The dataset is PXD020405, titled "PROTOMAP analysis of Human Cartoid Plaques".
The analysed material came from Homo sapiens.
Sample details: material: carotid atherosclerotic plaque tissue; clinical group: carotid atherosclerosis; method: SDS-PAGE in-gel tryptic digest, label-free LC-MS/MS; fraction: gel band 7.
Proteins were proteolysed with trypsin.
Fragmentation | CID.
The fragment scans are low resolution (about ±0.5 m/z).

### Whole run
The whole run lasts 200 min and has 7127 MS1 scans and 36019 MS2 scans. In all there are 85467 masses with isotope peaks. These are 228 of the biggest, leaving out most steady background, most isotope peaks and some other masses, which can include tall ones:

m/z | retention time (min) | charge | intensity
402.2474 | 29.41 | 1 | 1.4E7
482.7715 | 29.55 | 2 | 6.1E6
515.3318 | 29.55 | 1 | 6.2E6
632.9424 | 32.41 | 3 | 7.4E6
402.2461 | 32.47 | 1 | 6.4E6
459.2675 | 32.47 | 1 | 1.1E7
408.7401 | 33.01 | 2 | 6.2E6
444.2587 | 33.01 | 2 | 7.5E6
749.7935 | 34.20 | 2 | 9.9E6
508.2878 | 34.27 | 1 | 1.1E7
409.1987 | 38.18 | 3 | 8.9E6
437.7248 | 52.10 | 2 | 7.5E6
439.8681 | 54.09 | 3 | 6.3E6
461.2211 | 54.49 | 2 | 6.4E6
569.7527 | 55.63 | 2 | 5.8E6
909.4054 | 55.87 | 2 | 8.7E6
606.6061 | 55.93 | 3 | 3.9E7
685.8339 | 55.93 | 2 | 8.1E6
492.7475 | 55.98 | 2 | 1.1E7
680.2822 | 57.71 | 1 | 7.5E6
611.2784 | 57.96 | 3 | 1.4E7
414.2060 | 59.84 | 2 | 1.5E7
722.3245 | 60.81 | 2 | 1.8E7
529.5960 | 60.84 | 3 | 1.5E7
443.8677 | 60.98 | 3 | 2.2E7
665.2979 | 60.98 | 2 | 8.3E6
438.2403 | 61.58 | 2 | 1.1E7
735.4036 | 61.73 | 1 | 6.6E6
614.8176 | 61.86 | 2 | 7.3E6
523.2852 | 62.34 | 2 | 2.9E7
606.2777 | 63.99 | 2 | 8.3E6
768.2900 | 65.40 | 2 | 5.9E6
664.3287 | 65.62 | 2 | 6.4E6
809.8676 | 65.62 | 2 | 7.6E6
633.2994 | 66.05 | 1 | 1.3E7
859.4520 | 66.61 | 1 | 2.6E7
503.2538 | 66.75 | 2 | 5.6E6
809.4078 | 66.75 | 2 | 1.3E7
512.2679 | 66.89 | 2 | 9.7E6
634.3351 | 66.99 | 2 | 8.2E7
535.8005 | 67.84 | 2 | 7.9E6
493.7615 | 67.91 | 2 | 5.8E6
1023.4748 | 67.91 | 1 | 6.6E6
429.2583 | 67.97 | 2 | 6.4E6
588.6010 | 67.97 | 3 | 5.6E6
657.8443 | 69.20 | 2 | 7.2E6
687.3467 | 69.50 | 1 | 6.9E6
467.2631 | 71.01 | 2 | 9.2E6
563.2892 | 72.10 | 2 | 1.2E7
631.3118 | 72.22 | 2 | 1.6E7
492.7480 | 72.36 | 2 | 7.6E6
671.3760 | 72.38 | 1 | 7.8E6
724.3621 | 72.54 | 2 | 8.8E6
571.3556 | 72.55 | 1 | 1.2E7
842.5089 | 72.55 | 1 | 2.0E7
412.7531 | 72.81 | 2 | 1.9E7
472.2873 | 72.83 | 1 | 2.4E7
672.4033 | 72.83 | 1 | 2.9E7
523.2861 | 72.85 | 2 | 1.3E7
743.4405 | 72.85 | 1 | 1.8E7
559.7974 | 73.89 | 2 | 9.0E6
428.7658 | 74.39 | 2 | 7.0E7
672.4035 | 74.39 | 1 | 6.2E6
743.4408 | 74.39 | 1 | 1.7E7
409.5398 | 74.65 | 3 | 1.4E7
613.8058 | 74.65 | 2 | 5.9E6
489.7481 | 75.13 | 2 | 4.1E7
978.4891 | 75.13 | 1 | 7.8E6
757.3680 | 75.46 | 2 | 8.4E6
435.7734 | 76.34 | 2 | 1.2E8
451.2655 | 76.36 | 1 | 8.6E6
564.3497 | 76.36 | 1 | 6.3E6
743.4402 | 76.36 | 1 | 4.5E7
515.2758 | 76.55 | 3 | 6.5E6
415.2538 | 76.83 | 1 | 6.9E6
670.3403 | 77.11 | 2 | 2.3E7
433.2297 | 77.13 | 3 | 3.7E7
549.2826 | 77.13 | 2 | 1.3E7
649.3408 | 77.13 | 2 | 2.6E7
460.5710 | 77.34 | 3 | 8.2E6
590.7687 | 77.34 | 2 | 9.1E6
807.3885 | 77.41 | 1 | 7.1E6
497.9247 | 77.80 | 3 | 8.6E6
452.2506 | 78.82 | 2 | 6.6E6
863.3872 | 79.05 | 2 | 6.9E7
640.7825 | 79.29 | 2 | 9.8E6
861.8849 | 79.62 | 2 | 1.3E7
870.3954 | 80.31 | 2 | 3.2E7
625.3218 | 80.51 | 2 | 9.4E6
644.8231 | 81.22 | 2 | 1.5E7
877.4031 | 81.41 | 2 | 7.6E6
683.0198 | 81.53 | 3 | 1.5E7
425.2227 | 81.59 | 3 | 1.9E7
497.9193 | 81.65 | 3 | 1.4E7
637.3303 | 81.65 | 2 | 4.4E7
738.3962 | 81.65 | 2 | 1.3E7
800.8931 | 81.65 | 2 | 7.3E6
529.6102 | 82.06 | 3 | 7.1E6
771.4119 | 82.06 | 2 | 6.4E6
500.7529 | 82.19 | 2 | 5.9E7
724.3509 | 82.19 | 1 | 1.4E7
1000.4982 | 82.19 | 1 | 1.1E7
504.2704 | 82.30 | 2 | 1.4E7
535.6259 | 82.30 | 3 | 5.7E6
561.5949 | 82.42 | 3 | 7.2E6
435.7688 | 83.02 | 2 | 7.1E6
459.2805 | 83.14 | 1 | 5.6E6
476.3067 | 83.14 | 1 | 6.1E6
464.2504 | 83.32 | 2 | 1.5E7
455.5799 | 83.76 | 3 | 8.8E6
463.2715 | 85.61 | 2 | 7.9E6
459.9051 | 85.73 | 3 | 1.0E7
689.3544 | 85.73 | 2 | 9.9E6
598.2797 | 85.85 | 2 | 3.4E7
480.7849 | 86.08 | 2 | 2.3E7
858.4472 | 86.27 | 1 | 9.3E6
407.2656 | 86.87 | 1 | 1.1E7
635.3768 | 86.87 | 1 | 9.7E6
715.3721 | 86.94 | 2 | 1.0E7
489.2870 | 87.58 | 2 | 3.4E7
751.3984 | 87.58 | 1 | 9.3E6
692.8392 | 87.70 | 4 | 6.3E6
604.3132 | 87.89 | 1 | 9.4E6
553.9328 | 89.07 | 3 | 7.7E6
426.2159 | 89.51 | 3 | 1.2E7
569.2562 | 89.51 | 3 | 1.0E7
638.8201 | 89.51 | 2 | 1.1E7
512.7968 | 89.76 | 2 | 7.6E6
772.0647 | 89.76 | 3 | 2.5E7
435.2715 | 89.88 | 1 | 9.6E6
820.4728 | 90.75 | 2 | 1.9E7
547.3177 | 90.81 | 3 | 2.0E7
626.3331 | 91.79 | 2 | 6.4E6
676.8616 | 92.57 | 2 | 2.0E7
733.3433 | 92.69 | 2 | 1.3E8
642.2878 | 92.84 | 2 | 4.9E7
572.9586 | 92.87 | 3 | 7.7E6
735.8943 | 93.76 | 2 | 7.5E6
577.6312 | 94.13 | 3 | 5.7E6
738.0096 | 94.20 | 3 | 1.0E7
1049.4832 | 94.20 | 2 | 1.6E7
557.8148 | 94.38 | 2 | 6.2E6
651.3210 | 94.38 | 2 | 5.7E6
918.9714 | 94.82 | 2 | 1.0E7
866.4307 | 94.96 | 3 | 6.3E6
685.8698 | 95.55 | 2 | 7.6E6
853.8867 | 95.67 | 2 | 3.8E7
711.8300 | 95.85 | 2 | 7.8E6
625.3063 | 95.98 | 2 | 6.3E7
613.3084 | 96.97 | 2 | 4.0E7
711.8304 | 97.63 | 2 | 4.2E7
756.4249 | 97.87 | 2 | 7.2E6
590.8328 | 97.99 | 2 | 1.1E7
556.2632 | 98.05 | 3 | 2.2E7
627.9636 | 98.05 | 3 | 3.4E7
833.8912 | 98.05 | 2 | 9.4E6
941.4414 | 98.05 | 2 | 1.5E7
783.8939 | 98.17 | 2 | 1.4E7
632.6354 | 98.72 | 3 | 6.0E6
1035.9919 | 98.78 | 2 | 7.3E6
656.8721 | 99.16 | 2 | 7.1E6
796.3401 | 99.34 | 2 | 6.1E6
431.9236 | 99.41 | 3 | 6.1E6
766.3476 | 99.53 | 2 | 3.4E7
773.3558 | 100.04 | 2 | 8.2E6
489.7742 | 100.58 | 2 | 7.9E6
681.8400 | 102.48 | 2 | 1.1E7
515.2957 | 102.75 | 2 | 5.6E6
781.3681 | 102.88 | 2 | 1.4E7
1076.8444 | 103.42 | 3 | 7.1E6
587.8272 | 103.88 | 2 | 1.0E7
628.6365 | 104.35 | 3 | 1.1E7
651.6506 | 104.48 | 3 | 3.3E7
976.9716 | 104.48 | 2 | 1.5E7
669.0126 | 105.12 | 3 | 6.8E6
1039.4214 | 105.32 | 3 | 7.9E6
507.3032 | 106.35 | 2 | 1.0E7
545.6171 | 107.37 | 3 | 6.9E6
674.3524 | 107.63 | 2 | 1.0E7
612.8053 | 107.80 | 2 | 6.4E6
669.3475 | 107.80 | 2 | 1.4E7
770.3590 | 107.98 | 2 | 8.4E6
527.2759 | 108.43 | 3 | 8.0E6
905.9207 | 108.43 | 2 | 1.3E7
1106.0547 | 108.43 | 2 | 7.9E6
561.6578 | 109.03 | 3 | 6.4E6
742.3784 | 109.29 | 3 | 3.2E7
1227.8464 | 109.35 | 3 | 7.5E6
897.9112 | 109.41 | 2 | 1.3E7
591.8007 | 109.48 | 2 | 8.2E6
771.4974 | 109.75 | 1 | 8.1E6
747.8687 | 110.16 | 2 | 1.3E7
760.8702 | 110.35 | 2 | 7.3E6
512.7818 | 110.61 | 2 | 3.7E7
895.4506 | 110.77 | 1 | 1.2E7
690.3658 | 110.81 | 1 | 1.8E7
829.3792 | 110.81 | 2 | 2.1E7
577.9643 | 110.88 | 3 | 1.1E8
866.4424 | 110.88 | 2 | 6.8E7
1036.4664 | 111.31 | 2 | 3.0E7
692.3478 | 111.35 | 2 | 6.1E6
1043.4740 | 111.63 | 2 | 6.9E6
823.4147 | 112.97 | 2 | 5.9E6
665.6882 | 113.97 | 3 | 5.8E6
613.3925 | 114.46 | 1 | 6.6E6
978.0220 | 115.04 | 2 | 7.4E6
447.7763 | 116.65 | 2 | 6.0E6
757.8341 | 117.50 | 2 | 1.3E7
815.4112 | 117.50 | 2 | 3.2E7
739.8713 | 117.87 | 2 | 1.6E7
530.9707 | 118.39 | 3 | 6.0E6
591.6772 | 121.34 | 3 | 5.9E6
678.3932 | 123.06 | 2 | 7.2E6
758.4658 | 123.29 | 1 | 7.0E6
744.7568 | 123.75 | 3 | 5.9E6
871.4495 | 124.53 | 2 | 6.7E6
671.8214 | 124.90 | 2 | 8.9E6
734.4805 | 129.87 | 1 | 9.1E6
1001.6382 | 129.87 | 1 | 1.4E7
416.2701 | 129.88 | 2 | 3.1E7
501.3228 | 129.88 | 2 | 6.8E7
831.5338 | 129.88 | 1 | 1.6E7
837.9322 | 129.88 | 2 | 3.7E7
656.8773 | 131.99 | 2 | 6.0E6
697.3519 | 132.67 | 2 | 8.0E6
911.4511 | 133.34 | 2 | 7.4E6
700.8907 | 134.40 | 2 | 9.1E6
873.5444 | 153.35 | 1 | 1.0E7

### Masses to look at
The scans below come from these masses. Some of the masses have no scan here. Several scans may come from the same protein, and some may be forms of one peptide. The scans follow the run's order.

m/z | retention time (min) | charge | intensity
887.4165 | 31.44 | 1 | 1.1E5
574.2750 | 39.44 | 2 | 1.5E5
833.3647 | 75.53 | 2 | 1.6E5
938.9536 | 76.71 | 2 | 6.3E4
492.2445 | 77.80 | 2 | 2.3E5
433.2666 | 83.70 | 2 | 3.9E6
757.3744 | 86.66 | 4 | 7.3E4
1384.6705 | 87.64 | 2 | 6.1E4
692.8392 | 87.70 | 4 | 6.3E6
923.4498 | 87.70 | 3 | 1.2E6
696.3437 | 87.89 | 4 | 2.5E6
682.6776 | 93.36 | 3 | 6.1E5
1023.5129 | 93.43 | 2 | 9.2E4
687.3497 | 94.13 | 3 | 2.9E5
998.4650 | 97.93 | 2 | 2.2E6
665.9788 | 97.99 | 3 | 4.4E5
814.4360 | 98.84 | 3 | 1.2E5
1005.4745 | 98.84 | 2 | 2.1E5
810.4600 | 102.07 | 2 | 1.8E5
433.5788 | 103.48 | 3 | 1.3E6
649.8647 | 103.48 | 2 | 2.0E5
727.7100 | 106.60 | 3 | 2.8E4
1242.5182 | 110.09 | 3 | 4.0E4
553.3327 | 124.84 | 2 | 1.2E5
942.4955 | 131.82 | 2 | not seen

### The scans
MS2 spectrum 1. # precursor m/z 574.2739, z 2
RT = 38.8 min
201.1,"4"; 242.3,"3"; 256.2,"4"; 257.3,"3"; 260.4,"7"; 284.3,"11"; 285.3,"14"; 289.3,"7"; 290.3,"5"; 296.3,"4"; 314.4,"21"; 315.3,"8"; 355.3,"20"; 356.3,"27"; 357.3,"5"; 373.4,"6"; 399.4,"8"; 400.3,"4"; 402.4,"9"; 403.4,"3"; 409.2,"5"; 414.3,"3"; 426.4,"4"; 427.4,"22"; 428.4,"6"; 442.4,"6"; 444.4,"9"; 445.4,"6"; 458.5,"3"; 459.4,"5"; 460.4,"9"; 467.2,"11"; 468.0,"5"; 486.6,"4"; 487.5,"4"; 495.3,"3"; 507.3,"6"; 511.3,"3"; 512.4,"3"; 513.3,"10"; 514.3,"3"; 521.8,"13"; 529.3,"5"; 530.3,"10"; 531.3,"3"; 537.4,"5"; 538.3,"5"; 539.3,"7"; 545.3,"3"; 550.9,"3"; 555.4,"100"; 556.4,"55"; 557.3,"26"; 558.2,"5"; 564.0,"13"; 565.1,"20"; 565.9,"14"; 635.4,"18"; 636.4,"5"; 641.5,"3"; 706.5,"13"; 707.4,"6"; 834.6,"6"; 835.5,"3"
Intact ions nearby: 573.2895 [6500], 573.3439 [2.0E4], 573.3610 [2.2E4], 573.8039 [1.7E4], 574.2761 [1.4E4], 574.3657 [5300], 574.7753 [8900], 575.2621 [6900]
Candidates: {"VDVQAGAC(+57.02)E(+14.02)GK": 0.80, "VDVQAGAC(+57.02)EGK(+14.02)": 0.05}
Localization is not certain.
Peak labels, assuming the first: 507.3: y4, 635.4: y6 +GA, 706.5: y7 +A, 834.6: y8 +Q, 314.4: b3 +VDV, 442.4: b4 +Q, 513.3: b5 +A, 641.5: b7 +GA, 296.3: b3-H2O, 495.3: b5-H2O, 414.3: a4, 514.3: b5 13C, 636.4: y6 13C, 707.4: y7 13C, 835.5: y8 13C

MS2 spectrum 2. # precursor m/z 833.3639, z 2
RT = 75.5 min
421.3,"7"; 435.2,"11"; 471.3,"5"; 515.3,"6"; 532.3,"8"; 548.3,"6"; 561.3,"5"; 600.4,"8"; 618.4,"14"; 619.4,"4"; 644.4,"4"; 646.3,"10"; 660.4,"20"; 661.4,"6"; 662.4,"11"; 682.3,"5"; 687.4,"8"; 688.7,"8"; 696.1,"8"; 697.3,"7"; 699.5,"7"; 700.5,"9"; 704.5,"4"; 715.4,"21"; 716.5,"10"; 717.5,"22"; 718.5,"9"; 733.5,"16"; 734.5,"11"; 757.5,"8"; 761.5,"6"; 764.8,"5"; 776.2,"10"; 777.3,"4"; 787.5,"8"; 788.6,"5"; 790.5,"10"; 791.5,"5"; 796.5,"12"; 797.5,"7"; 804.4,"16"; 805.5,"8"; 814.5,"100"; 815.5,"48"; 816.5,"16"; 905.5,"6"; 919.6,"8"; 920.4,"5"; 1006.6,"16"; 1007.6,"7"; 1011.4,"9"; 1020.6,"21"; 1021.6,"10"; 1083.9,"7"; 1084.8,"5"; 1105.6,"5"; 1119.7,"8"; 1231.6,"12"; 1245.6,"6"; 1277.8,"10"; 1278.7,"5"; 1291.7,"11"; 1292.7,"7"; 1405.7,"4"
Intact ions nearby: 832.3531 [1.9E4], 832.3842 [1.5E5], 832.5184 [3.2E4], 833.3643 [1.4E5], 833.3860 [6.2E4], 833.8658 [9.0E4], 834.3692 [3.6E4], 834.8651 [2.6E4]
Candidates: no reliable match

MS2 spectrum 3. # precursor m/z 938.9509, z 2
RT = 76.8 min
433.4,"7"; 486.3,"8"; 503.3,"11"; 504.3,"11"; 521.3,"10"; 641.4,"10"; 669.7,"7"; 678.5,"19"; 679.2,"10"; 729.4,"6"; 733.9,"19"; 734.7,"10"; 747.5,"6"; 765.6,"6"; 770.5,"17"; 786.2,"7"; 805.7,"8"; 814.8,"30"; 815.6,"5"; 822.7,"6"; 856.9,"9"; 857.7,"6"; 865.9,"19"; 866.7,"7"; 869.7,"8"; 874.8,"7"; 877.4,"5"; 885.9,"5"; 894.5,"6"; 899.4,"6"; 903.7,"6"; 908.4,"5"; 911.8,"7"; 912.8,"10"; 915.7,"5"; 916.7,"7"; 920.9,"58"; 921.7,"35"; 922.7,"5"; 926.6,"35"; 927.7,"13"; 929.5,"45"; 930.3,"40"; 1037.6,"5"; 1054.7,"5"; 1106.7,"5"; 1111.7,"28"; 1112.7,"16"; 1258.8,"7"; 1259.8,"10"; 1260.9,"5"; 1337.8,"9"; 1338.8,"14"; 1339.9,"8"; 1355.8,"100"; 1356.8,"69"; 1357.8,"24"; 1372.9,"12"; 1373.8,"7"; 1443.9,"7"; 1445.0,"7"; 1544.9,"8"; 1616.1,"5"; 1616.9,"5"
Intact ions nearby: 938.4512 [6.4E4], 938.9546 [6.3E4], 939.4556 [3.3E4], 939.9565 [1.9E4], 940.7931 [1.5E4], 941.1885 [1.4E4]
Candidates: {"FTGSQPFGQGVEHATANK selected as M+1": 0.90}
Peak labels: 433.4: y4, 641.4: y6 +HA, 770.5: y7 +E, 869.7: y8 +V, 926.6: y9 +G, 1054.7: y10 +Q, 1111.7: y11 +G, 1258.8: y12 +F, 1355.8: y13 +P, 786.2: y15^2 +SQ, 814.8: y16^2 +G, 521.3: b5, 765.6: b7 +PF, 1106.7: b11, 1372.9: b13 +EH, 1443.9: b14 +A, 1544.9: b15 +T, 1037.6: y10-NH3, 1337.8: y13-H2O, 1338.8: y13-NH3, 503.3: b5-H2O, 747.5: b7-H2O, 929.5: p-H2O^2, 927.7: y9 13C, 1112.7: y11 13C, 1339.9: y13-NH3 13C, 1356.8: y13 13C, 1373.8: b13 13C, 1445.0: b14 13C

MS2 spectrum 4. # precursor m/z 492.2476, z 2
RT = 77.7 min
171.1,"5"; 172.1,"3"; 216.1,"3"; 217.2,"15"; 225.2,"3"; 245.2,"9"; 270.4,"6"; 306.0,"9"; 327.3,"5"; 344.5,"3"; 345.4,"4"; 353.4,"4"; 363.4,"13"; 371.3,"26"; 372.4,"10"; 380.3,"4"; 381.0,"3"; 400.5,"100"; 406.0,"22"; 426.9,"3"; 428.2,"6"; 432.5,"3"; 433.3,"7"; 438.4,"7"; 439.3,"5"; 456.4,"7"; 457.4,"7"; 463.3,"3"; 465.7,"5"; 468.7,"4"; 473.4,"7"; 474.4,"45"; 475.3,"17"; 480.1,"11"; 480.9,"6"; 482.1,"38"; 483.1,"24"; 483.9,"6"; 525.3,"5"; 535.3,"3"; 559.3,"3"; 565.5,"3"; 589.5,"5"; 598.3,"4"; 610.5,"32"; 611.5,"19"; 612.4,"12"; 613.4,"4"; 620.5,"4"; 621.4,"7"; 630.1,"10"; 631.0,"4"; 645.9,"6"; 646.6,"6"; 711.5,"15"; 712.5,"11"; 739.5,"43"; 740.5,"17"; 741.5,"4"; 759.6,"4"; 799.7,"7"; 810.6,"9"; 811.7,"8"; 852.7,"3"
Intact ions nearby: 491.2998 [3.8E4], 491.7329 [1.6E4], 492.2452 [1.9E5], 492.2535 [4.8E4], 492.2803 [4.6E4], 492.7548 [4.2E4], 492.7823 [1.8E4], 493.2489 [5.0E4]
Candidates: none found

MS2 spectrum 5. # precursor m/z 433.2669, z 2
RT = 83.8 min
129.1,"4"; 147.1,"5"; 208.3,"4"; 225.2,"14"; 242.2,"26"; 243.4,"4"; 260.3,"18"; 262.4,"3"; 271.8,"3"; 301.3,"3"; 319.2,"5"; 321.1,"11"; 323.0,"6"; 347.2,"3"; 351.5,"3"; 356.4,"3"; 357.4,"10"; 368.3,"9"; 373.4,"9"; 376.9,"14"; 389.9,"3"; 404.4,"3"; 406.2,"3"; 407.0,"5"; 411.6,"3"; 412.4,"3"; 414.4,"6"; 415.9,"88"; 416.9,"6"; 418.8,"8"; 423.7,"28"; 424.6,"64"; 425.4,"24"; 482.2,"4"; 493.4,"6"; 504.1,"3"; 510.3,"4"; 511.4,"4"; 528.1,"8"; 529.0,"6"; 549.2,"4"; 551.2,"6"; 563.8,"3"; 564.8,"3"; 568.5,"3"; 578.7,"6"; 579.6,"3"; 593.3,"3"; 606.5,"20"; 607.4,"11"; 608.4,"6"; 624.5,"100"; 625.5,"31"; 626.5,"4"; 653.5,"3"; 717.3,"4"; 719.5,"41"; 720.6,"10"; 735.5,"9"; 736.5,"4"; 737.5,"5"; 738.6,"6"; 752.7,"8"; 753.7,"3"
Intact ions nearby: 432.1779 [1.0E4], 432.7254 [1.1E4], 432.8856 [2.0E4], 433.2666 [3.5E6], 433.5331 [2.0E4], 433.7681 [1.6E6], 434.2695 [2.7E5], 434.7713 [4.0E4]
Candidates: {"KARSYIK": 0.45, "QLNHLLK": 0.10}
Different peptides fit this precursor.
Peak labels, assuming the first: 147.1: y1 +K, 260.3: y2 +I, 737.5: y6, 356.4: b3 +KAR, 606.5: b5 +SY, 719.5: b6 +I, 129.1: y1-H2O, 242.2: y2-H2O, 493.4: y4-NH3, 424.6: p-H2O^2, 720.6: b6 13C

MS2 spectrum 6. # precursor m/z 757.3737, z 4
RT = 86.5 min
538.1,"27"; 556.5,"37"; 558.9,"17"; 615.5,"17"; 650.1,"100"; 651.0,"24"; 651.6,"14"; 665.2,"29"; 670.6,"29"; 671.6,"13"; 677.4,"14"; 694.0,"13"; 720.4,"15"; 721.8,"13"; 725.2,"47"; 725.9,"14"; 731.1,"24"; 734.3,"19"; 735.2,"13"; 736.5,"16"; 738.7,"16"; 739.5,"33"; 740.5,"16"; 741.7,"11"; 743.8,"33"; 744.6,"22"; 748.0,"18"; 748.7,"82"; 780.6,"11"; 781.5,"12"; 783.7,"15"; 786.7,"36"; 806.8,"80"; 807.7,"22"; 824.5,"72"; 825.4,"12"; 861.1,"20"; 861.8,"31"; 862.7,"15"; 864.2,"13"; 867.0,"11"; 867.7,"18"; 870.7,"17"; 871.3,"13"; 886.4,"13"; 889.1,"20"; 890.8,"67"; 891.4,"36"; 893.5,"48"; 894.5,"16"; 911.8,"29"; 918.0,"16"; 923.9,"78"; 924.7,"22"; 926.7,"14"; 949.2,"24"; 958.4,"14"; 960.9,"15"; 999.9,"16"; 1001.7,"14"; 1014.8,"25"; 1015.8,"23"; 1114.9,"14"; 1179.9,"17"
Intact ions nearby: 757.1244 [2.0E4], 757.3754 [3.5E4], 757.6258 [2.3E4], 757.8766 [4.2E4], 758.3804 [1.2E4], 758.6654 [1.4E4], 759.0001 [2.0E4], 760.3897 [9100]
Candidates: {"EKVAQLEAQC(+57.02)QEPC(+57.02)KDTVQIHDITGK selected as M+1": 0.70, "EKVAQLEAQ(+0.98)C(+57.02)QEPC(+57.02)KDTVQIHDITGK": 0.05, "EKVAQLEAQC(+57.02)Q(+0.98)EPC(+57.02)KDTVQIHDITGK": 0.05}
Peak labels, assuming the first: 670.6: y6, 783.7: y7 +I, 911.8: y8 +Q, 806.8: y14^2, 871.3: y15^2 +E, 1114.9: y19^2, 743.8: y19^3, 786.7: y20^3 +E, 824.5: y21^3 +L, 890.8: y23^3 +AQ, 923.9: y24^3 +V, 556.5: b5, 958.4: b16^2, 748.7: b19^3 +TVQ, 781.5: b7-NH3, 671.6: y6 13C

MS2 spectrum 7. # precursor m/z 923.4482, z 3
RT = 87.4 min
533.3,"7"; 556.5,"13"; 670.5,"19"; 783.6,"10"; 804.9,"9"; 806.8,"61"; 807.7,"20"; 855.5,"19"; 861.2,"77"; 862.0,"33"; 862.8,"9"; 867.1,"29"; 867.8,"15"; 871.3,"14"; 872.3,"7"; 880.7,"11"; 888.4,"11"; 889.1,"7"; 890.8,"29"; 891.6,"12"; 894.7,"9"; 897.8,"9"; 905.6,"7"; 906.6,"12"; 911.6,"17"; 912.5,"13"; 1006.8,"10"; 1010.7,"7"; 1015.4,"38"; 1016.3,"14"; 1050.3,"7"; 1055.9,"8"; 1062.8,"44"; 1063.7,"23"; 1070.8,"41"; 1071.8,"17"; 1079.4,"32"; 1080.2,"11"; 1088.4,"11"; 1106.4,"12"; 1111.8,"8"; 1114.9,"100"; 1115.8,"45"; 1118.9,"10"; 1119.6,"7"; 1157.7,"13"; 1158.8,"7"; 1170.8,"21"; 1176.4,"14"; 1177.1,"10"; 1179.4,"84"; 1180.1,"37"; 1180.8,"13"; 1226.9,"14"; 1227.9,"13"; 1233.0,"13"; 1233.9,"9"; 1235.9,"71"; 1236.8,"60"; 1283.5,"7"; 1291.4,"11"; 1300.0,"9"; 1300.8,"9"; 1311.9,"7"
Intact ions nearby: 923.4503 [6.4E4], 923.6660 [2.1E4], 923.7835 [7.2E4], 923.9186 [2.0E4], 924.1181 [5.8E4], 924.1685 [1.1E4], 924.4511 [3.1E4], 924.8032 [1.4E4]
Candidates: {"VAQLEAQC(+57.02)QEPC(+57.02)KDTVQIHDITGK": 0.99}
Peak labels: 533.3: y5, 670.5: y6 +H, 783.6: y7 +I, 911.6: y8 +Q, 1010.7: y9 +V, 1111.8: y10 +T, 556.5: y10^2, 806.8: y14^2, 1015.4: y17^2 +C(+57.02)QE, 1079.4: y18^2 +Q, 1114.9: y19^2 +A, 1179.4: y20^2 +E, 1235.9: y21^2 +L, 1300.0: y22^2 +Q, 867.1: y22^3, 890.8: y23^3 +A, 1157.7: b10, 1050.3: b18^2, 1118.9: b19^2 +H, 1176.4: b20^2 +D, 1233.0: b21^2 +I, 1283.5: b22^2 +T, 1311.9: b23^2 +G, 894.7: y8-NH3, 871.3: y15^2 or b15-H2O^2, 1226.9: y11 or y21-H2O^2, 1158.8: b10 13C

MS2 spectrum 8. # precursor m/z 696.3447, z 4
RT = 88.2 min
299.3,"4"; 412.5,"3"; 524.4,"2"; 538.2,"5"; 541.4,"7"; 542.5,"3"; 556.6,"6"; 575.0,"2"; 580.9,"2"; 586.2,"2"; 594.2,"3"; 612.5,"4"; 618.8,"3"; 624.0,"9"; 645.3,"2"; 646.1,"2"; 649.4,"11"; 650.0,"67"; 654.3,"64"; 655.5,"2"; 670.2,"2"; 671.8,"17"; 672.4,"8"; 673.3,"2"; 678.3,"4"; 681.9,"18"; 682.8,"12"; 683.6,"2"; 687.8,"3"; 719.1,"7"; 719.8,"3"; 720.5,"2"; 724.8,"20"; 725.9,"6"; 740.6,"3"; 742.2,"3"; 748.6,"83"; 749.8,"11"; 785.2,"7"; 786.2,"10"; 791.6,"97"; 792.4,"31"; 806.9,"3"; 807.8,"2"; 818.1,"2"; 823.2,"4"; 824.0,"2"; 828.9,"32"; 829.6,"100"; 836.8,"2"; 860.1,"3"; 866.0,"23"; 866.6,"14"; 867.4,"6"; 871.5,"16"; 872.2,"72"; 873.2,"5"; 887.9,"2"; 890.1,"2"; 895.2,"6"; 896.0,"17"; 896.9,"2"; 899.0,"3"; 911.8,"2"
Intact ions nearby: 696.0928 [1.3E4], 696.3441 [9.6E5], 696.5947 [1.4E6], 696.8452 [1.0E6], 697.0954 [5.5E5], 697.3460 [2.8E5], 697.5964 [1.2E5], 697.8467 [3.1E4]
Candidates: {"VAQLEAQC(+71.04)QEPC(+57.02)KDTVQIHDITGK": 0.80}
Peak labels: 670.2: y6, 624.0: y16^3, 681.9: y17^3 +C(+71.04), 828.9: y21^3, 299.3: b3 +VAQ, 541.4: b5 +LE, 612.5: b6 +A, 740.6: b7 +Q, 542.5: b5 13C

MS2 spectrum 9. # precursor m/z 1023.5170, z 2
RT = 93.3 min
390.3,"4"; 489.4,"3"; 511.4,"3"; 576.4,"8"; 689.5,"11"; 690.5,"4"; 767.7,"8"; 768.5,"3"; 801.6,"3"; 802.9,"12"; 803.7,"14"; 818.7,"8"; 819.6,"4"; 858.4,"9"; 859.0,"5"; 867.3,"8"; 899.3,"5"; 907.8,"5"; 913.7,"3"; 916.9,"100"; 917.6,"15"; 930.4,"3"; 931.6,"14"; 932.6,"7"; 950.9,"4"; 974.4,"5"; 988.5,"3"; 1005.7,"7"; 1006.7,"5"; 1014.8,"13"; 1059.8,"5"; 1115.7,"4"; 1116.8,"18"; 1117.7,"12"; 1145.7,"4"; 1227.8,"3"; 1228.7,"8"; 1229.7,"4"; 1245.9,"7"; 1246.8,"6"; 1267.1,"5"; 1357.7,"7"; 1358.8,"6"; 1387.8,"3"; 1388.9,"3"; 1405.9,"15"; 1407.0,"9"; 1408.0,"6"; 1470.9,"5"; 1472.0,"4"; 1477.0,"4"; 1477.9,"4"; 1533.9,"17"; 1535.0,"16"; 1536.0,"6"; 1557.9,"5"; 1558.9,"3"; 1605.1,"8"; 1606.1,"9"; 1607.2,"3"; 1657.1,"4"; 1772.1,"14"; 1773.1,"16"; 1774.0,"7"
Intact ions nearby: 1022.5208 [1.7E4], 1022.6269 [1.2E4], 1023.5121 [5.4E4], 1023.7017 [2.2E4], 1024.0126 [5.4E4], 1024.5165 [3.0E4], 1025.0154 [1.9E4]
Candidates: {"VDVQAGAC(+57.02)EGKLELSVDGAK": 0.99}
Peak labels: 390.3: y4, 489.4: y5 +V, 576.4: y6 +S, 689.5: y7 +L, 818.7: y8 +E, 931.6: y9 +L, 1059.8: y10 +K, 1116.8: y11 +G, 1245.9: y12 +E, 1405.9: y13 +C(+57.02), 1477.0: y14 +A, 1533.9: y15 +G, 767.7: y15^2, 802.9: y16^2 +A, 867.3: y17^2 +Q, 916.9: y18^2 +V, 930.4: b9, 1115.7: b11 +GK, 1228.7: b12 +L, 1357.7: b13 +E, 1470.9: b14 +L, 1557.9: b15 +S, 1772.1: b17 +VD, 1227.8: y12-H2O, 1387.8: y13-H2O, 1388.9: y13-NH3, 1014.8: p-H2O^2, 690.5: y7 13C, 819.6: y8 13C, 932.6: y9 13C, 1117.7: y11 13C, 1229.7: b12 13C, 1246.8: y12 13C, 1358.8: b13 13C, 1407.0: y13 13C, 1472.0: b14 13C, 1477.9: y14 13C, 1535.0: y15 13C, 1558.9: b15 13C, 1773.1: b17 13C

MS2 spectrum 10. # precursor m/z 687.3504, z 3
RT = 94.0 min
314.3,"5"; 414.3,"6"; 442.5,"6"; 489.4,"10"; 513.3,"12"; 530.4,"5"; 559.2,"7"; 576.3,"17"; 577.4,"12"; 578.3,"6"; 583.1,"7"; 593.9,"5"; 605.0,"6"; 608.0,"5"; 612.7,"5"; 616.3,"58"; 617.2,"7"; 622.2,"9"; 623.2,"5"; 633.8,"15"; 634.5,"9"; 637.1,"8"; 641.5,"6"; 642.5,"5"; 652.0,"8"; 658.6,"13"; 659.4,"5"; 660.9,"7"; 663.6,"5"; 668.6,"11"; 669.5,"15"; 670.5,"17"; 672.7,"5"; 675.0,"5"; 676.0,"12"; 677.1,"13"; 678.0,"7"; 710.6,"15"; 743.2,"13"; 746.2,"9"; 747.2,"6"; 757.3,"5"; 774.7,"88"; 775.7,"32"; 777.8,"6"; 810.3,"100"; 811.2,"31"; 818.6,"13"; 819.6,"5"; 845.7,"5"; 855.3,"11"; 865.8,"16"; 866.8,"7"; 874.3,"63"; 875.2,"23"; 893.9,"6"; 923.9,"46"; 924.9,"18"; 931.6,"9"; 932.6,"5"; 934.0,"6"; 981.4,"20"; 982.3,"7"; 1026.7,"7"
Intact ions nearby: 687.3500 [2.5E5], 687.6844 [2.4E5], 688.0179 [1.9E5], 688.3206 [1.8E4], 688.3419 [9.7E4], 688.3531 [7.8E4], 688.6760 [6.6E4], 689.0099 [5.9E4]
Relative to scan 9, this peptide measures about 14.01 Da heavier. Shared peaks include scan 9's y5, y6, y8 and y9. Shifted by that mass, divided by the ion's charge: scan 9's y15^2 to 774.7, y16^2 to 810.3, y17^2 to 874.3, y18^2 to 923.9.
Candidates: {"VDVQAGAC(+57.02)E(+14.02)GKLELSVDGAK": 0.70, "VDVQAGAC(+57.02)EGK(+14.02)LELSVDGAK": 0.20}
Localization is not certain.
Peak labels, assuming the first: 489.4: y5, 576.3: y6 +S, 818.6: y8 +EL, 931.6: y9 +L, 530.4: y10^2 +K, 710.6: y13^2 +C(+57.02)E(+14.02)G, 746.2: y14^2 +A, 774.7: y15^2 +G, 810.3: y16^2 +A, 874.3: y17^2 +Q, 923.9: y18^2 +V, 616.3: y18^3, 981.4: y19^2 +D, 314.3: b3 +VDV, 513.3: b5 +QA, 641.5: b7 +GA, 743.2: b14^2, 622.2: b12^2 or y12-NH3^2, 819.6: y8 13C, 932.6: y9 13C

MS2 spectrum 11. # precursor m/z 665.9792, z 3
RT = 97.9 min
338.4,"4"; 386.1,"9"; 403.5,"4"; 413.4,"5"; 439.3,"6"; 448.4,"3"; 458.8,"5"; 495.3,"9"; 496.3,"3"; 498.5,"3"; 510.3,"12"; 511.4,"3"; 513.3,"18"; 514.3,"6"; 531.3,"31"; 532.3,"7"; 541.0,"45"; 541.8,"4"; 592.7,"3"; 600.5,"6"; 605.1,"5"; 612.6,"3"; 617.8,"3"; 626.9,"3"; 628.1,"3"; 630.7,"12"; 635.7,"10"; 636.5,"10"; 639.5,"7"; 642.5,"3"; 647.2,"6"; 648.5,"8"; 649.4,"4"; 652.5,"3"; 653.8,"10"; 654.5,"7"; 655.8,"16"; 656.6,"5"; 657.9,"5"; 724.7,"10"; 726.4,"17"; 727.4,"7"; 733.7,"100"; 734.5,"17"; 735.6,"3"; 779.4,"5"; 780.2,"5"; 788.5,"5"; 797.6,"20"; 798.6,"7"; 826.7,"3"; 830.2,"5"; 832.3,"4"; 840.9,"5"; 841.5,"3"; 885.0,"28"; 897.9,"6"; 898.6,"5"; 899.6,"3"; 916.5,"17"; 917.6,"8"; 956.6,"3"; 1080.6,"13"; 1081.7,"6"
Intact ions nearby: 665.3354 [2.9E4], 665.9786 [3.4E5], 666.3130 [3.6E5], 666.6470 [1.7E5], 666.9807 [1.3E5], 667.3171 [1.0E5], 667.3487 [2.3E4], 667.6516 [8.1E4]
Candidates: {"TTLSGAPC(+57.02)QPWASEATYR": 0.99}
Peak labels: 338.4: y2 +YR, 439.3: y3 +T, 510.3: y4 +A, 639.5: y5 +E, 726.4: y6 +S, 1080.6: y9 +PWA, 541.0: y9^2, 733.7: y12^2 +PC(+57.02)Q, 840.9: y15^2 +SGA, 531.3: b6, 916.5: b9 +PC(+57.02)Q, 458.8: b9^2, 635.7: b12^2 +PWA, 513.3: b6-H2O, 797.6: y14^2 or y7, 511.4: y4 13C, 514.3: b6-H2O 13C, 532.3: b6 13C, 727.4: y6 13C, 917.6: b9 13C, 1081.7: y9 13C

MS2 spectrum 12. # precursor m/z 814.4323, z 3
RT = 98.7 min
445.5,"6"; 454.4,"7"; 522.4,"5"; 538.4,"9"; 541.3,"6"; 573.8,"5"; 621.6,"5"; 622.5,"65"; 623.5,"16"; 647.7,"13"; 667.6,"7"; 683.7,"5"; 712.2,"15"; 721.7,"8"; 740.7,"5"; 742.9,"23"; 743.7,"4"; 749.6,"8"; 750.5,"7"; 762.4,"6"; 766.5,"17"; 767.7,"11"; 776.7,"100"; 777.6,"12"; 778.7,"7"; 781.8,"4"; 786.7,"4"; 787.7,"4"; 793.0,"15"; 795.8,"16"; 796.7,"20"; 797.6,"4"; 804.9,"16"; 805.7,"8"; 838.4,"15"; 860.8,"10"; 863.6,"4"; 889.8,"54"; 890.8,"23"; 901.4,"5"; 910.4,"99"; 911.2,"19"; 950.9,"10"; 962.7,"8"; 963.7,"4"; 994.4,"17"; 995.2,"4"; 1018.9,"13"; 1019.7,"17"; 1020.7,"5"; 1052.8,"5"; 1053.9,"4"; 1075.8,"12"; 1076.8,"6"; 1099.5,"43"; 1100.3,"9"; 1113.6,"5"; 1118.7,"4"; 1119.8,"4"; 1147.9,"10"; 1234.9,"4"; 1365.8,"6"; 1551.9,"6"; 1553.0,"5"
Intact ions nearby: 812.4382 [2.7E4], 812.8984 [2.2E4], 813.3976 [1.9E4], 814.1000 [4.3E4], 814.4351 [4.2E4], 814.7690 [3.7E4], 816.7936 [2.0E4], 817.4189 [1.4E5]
Candidates: none found

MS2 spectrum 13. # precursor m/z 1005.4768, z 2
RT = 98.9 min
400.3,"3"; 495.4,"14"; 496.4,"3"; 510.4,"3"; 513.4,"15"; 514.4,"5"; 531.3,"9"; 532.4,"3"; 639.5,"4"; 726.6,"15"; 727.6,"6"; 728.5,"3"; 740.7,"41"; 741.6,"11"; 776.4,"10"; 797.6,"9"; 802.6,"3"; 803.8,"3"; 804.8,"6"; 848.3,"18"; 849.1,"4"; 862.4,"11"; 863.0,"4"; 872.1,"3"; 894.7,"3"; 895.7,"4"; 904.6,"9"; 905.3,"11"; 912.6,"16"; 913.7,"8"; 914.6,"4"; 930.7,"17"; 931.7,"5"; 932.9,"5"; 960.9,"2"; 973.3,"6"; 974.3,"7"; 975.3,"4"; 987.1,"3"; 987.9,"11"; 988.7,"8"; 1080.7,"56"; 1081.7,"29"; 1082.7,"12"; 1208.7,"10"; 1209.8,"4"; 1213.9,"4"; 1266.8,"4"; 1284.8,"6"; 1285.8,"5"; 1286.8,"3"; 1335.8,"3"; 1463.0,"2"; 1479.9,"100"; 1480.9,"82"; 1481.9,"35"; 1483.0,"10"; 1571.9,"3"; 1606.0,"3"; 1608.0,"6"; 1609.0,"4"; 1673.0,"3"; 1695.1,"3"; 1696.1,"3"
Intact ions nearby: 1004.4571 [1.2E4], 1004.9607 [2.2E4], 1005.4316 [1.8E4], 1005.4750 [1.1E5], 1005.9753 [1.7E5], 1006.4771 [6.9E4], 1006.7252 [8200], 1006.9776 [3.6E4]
Compared with scan 11, this peptide measures about 14.02 Da heavier. Shared peaks include that scan's b6, y4, y5, y6 and y9. Moved by the same mass, divided by the ion's charge: that scan's b9 to 930.7, y12^2 to 740.7, y15^2 to 848.3.
Candidates: {"TTLSGAPC(+71.04)QPWASEATYR": 0.75}
Peak labels: 510.4: y4, 639.5: y5 +E, 726.6: y6 +S, 797.6: y7 +A, 1080.7: y9 +PW, 1208.7: y10 +Q, 1479.9: y12 +PC(+71.04), 740.7: y12^2, 1608.0: y14 +GA, 1695.1: y15 +S, 848.3: y15^2, 904.6: y16^2 +L, 531.3: b6, 802.6: b8 +PC(+71.04), 930.7: b9 +Q, 1284.8: b12 +PWA, 1571.9: b15 +SEA, 1673.0: b16 +T, 513.4: b6-H2O, 912.6: b9-H2O, 1266.8: b12-H2O, 532.4: b6 13C, 727.6: y6 13C, 913.7: b9-H2O 13C, 931.7: b9 13C, 1081.7: y9 13C, 1209.8: y10 13C, 1285.8: b12 13C, 1480.9: y12 13C, 1609.0: y14 13C, 1696.1: y15 13C

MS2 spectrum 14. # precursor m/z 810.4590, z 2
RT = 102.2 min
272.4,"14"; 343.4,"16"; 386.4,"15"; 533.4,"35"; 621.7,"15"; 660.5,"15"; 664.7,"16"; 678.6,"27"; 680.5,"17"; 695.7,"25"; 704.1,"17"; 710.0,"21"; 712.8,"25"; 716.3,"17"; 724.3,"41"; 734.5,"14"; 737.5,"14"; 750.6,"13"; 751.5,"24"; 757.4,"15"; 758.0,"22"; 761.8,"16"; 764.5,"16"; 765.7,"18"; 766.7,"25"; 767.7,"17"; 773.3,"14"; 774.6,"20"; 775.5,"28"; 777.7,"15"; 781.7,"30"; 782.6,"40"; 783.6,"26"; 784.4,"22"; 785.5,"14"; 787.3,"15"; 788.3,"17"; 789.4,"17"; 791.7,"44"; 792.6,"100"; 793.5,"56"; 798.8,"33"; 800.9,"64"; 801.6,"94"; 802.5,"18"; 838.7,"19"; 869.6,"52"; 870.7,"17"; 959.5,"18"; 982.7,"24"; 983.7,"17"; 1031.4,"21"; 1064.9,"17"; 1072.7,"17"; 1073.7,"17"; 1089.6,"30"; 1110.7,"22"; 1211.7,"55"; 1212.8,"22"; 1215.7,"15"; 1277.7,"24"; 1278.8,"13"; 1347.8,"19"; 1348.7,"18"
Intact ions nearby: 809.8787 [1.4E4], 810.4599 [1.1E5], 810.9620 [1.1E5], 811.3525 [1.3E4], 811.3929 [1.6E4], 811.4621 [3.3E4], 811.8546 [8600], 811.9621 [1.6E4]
Candidates: {"PVLVTQISSTNHPVK": 0.99}
Peak labels: 343.4: y3 +PVK, 695.7: y6 +TNH, 782.6: y7 +S, 869.6: y8 +S, 982.7: y9 +I, 1110.7: y10 +Q, 1211.7: y11 +T, 712.8: y13^2 +LV, 751.5: b7, 838.7: b8 +S, 1277.7: b12, 764.5: y7-H2O, 734.5: b7-NH3, 801.6: p-H2O^2, 783.6: y7 13C, 870.7: y8 13C, 983.7: y9 13C, 1212.8: y11 13C, 1278.8: b12 13C

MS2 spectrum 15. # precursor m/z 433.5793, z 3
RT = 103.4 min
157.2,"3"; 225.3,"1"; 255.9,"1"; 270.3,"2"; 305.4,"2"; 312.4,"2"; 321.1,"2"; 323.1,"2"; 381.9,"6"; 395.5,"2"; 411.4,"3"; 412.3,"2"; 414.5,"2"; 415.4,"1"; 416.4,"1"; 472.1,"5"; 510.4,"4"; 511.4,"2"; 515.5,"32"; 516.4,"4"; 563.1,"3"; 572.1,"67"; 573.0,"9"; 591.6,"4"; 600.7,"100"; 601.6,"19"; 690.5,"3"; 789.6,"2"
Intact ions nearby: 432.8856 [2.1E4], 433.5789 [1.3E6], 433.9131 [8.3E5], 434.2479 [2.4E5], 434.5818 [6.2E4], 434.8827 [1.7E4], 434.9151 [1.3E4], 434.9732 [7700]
Candidates: {"VGLSDAFVVVHR": 0.99}
Peak labels: 411.4: y3 +VHR, 510.4: y4 +V, 414.5: y7^2 +AFV, 472.1: y8^2 +D, 515.5: y9^2 +S, 572.1: y10^2 +L, 381.9: y10^3, 600.7: y11^2 +G, 270.3: b3 +VGL, 690.5: b7, 789.6: b8 +V, 511.4: y4 13C

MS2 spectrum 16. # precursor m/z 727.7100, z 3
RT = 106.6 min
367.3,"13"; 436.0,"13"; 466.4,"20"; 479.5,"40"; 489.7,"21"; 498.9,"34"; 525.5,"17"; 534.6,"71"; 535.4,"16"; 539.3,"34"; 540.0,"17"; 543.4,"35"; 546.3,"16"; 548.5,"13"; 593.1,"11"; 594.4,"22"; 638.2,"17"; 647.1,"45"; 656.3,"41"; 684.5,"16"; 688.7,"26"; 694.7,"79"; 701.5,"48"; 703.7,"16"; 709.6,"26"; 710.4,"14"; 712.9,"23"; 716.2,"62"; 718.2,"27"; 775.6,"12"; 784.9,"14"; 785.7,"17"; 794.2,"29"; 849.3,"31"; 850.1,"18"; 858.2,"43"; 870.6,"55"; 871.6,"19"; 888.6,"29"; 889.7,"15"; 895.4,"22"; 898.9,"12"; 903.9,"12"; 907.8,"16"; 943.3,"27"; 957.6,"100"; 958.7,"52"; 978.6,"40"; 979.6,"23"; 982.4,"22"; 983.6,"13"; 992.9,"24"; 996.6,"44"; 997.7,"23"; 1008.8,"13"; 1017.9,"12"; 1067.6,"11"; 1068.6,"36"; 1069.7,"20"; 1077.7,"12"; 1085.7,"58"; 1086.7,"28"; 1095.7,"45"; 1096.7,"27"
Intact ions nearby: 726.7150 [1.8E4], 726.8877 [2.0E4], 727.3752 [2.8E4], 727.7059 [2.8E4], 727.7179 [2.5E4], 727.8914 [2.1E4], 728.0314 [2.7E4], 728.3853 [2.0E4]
Candidates: no reliable match

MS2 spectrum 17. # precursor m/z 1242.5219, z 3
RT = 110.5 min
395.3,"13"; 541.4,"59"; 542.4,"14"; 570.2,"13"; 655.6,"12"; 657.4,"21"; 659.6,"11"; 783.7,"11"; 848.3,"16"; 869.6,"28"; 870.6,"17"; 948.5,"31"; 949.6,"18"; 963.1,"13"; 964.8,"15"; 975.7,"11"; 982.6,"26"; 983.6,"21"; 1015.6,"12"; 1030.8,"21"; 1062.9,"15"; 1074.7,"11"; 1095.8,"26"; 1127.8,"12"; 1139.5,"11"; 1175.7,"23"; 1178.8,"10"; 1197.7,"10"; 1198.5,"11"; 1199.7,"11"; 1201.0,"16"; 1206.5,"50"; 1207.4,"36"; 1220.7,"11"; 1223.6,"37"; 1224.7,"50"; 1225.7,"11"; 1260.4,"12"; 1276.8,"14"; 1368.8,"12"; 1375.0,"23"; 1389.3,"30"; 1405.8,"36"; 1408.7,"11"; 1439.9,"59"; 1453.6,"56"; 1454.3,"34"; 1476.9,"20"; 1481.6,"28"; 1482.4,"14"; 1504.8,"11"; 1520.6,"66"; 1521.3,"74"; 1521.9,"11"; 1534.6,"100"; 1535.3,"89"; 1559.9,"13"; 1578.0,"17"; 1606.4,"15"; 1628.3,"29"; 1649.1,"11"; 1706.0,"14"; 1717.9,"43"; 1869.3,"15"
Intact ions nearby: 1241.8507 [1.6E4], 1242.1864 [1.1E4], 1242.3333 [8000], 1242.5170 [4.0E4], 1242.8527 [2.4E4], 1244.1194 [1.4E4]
Candidates: unassigned

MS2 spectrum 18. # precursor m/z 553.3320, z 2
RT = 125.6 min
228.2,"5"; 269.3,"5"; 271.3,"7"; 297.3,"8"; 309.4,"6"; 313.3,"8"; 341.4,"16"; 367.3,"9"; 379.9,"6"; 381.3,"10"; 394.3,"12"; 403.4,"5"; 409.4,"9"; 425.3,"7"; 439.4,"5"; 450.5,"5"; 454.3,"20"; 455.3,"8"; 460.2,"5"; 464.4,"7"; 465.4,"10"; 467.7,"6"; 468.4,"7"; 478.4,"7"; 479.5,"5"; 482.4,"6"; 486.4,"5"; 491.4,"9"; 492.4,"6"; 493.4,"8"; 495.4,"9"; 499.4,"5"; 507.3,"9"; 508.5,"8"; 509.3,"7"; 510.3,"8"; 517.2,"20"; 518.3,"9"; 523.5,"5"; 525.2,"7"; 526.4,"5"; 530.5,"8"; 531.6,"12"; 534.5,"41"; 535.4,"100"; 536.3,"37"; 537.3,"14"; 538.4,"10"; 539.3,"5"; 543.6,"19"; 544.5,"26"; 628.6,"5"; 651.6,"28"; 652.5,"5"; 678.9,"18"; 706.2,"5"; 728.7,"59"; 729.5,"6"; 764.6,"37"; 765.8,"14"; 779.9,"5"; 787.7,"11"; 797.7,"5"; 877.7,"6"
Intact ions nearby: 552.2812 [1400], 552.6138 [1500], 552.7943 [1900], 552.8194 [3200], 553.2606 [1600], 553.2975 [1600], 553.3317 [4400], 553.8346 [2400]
Candidates: unassigned

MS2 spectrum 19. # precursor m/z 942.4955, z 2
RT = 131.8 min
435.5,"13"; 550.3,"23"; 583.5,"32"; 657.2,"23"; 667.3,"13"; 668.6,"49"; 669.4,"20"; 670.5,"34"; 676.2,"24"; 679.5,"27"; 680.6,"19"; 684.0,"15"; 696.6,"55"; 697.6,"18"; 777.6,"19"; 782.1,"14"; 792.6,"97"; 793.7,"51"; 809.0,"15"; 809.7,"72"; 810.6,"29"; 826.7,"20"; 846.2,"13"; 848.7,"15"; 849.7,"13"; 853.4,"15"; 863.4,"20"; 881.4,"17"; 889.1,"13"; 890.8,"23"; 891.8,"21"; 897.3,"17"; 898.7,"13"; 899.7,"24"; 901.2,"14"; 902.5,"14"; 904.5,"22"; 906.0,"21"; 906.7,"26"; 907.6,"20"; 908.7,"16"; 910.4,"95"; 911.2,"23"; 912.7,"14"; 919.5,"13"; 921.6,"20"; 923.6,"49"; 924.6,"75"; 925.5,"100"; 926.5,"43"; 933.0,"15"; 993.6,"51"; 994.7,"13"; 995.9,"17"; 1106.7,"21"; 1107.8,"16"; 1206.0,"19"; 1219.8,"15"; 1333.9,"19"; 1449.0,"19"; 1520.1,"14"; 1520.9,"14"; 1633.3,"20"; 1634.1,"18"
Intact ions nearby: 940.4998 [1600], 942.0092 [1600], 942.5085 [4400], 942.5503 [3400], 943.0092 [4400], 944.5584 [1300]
Candidates: {"HLIATQLLSNLEDIM(+15.99)R selected as M+1": 0.60, "HLIATQ(+0.98)LLSNLEDIM(+15.99)R": 0.20}
The extra dalton could be deamidation or an isotope peak.
Peak labels, assuming the first: 550.3: y4, 679.5: y5 +E, 792.6: y6 +L, 906.7: y7 +N, 993.6: y8 +S, 1106.7: y9 +L, 1219.8: y10 +L, 1520.1: y13 +ATQ, 777.6: b7, 890.8: b8 +L, 1333.9: b12, 435.5: b4 or y3, 1449.0: b13 or y12, 933.0: p-H2O^2, 793.7: y6 13C, 994.7: y8 13C, 1107.8: y9 13C, 1520.9: y13 13C

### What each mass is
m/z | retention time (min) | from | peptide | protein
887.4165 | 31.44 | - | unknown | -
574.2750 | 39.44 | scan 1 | VDVQAGAC(+57.02)E(+14.02)GK (site uncertain) | C4A (or a close relative)
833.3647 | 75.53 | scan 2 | unknown | -
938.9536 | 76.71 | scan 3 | FTGSQPFGQGVEHATANK selected as M+1 | THBS1
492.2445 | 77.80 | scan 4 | unknown | -
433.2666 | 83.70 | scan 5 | KARSYIK (only a guess) | -
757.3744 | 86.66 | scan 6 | EKVAQLEAQC(+57.02)QEPC(+57.02)KDTVQIHDITGK selected as M+1 (modification uncertain) | FGG
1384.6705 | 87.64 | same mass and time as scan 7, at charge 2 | VAQLEAQC(+57.02)QEPC(+57.02)KDTVQIHDITGK | FGG
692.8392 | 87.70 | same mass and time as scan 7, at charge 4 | VAQLEAQC(+57.02)QEPC(+57.02)KDTVQIHDITGK | FGG
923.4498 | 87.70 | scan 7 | VAQLEAQC(+57.02)QEPC(+57.02)KDTVQIHDITGK | FGG
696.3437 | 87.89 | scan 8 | VAQLEAQC(+71.04)QEPC(+57.02)KDTVQIHDITGK (uncertain) | FGG, if the peptide is right
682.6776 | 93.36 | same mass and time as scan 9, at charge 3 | VDVQAGAC(+57.02)EGKLELSVDGAK | C4A (or a close relative)
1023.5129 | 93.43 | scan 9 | VDVQAGAC(+57.02)EGKLELSVDGAK | C4A (or a close relative)
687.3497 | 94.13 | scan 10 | VDVQAGAC(+57.02)E(+14.02)GKLELSVDGAK (site uncertain) | C4A (or a close relative)
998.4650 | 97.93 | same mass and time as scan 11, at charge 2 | TTLSGAPC(+57.02)QPWASEATYR | F12
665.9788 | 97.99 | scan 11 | TTLSGAPC(+57.02)QPWASEATYR | F12
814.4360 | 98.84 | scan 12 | unknown | -
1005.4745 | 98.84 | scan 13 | TTLSGAPC(+71.04)QPWASEATYR (uncertain) | F12, if the peptide is right
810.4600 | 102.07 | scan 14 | PVLVTQISSTNHPVK | PLXDC2
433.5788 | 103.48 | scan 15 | VGLSDAFVVVHR | PLXDC2
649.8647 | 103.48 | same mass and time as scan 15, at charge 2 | VGLSDAFVVVHR | PLXDC2
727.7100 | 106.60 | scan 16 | unknown | -
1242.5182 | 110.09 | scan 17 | unknown | -
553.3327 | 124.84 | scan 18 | unknown | -
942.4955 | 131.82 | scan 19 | HLIATQLLSNLEDIM(+15.99)R selected as M+1 (uncertain) | ADGRE5, if the peptide is right

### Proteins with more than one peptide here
- Scans 1, 9 and 10: 2 peptides of Complement C4-A (C4A, P0C0L4). These scans cover residues 560-579 of its 1744 residues. Each could also come from a close relative.
- Scans 6 and 7: 2 peptides of Fibrinogen gamma chain (FGG, P02679). These scans cover residues 152-177 of its 453 residues. Scan 8 may belong here too.
- Scans 14 and 15: 2 peptides of Plexin domain-containing protein 2 (PLXDC2, Q6UX71). These scans cover residues 263-289 of its 529 residues.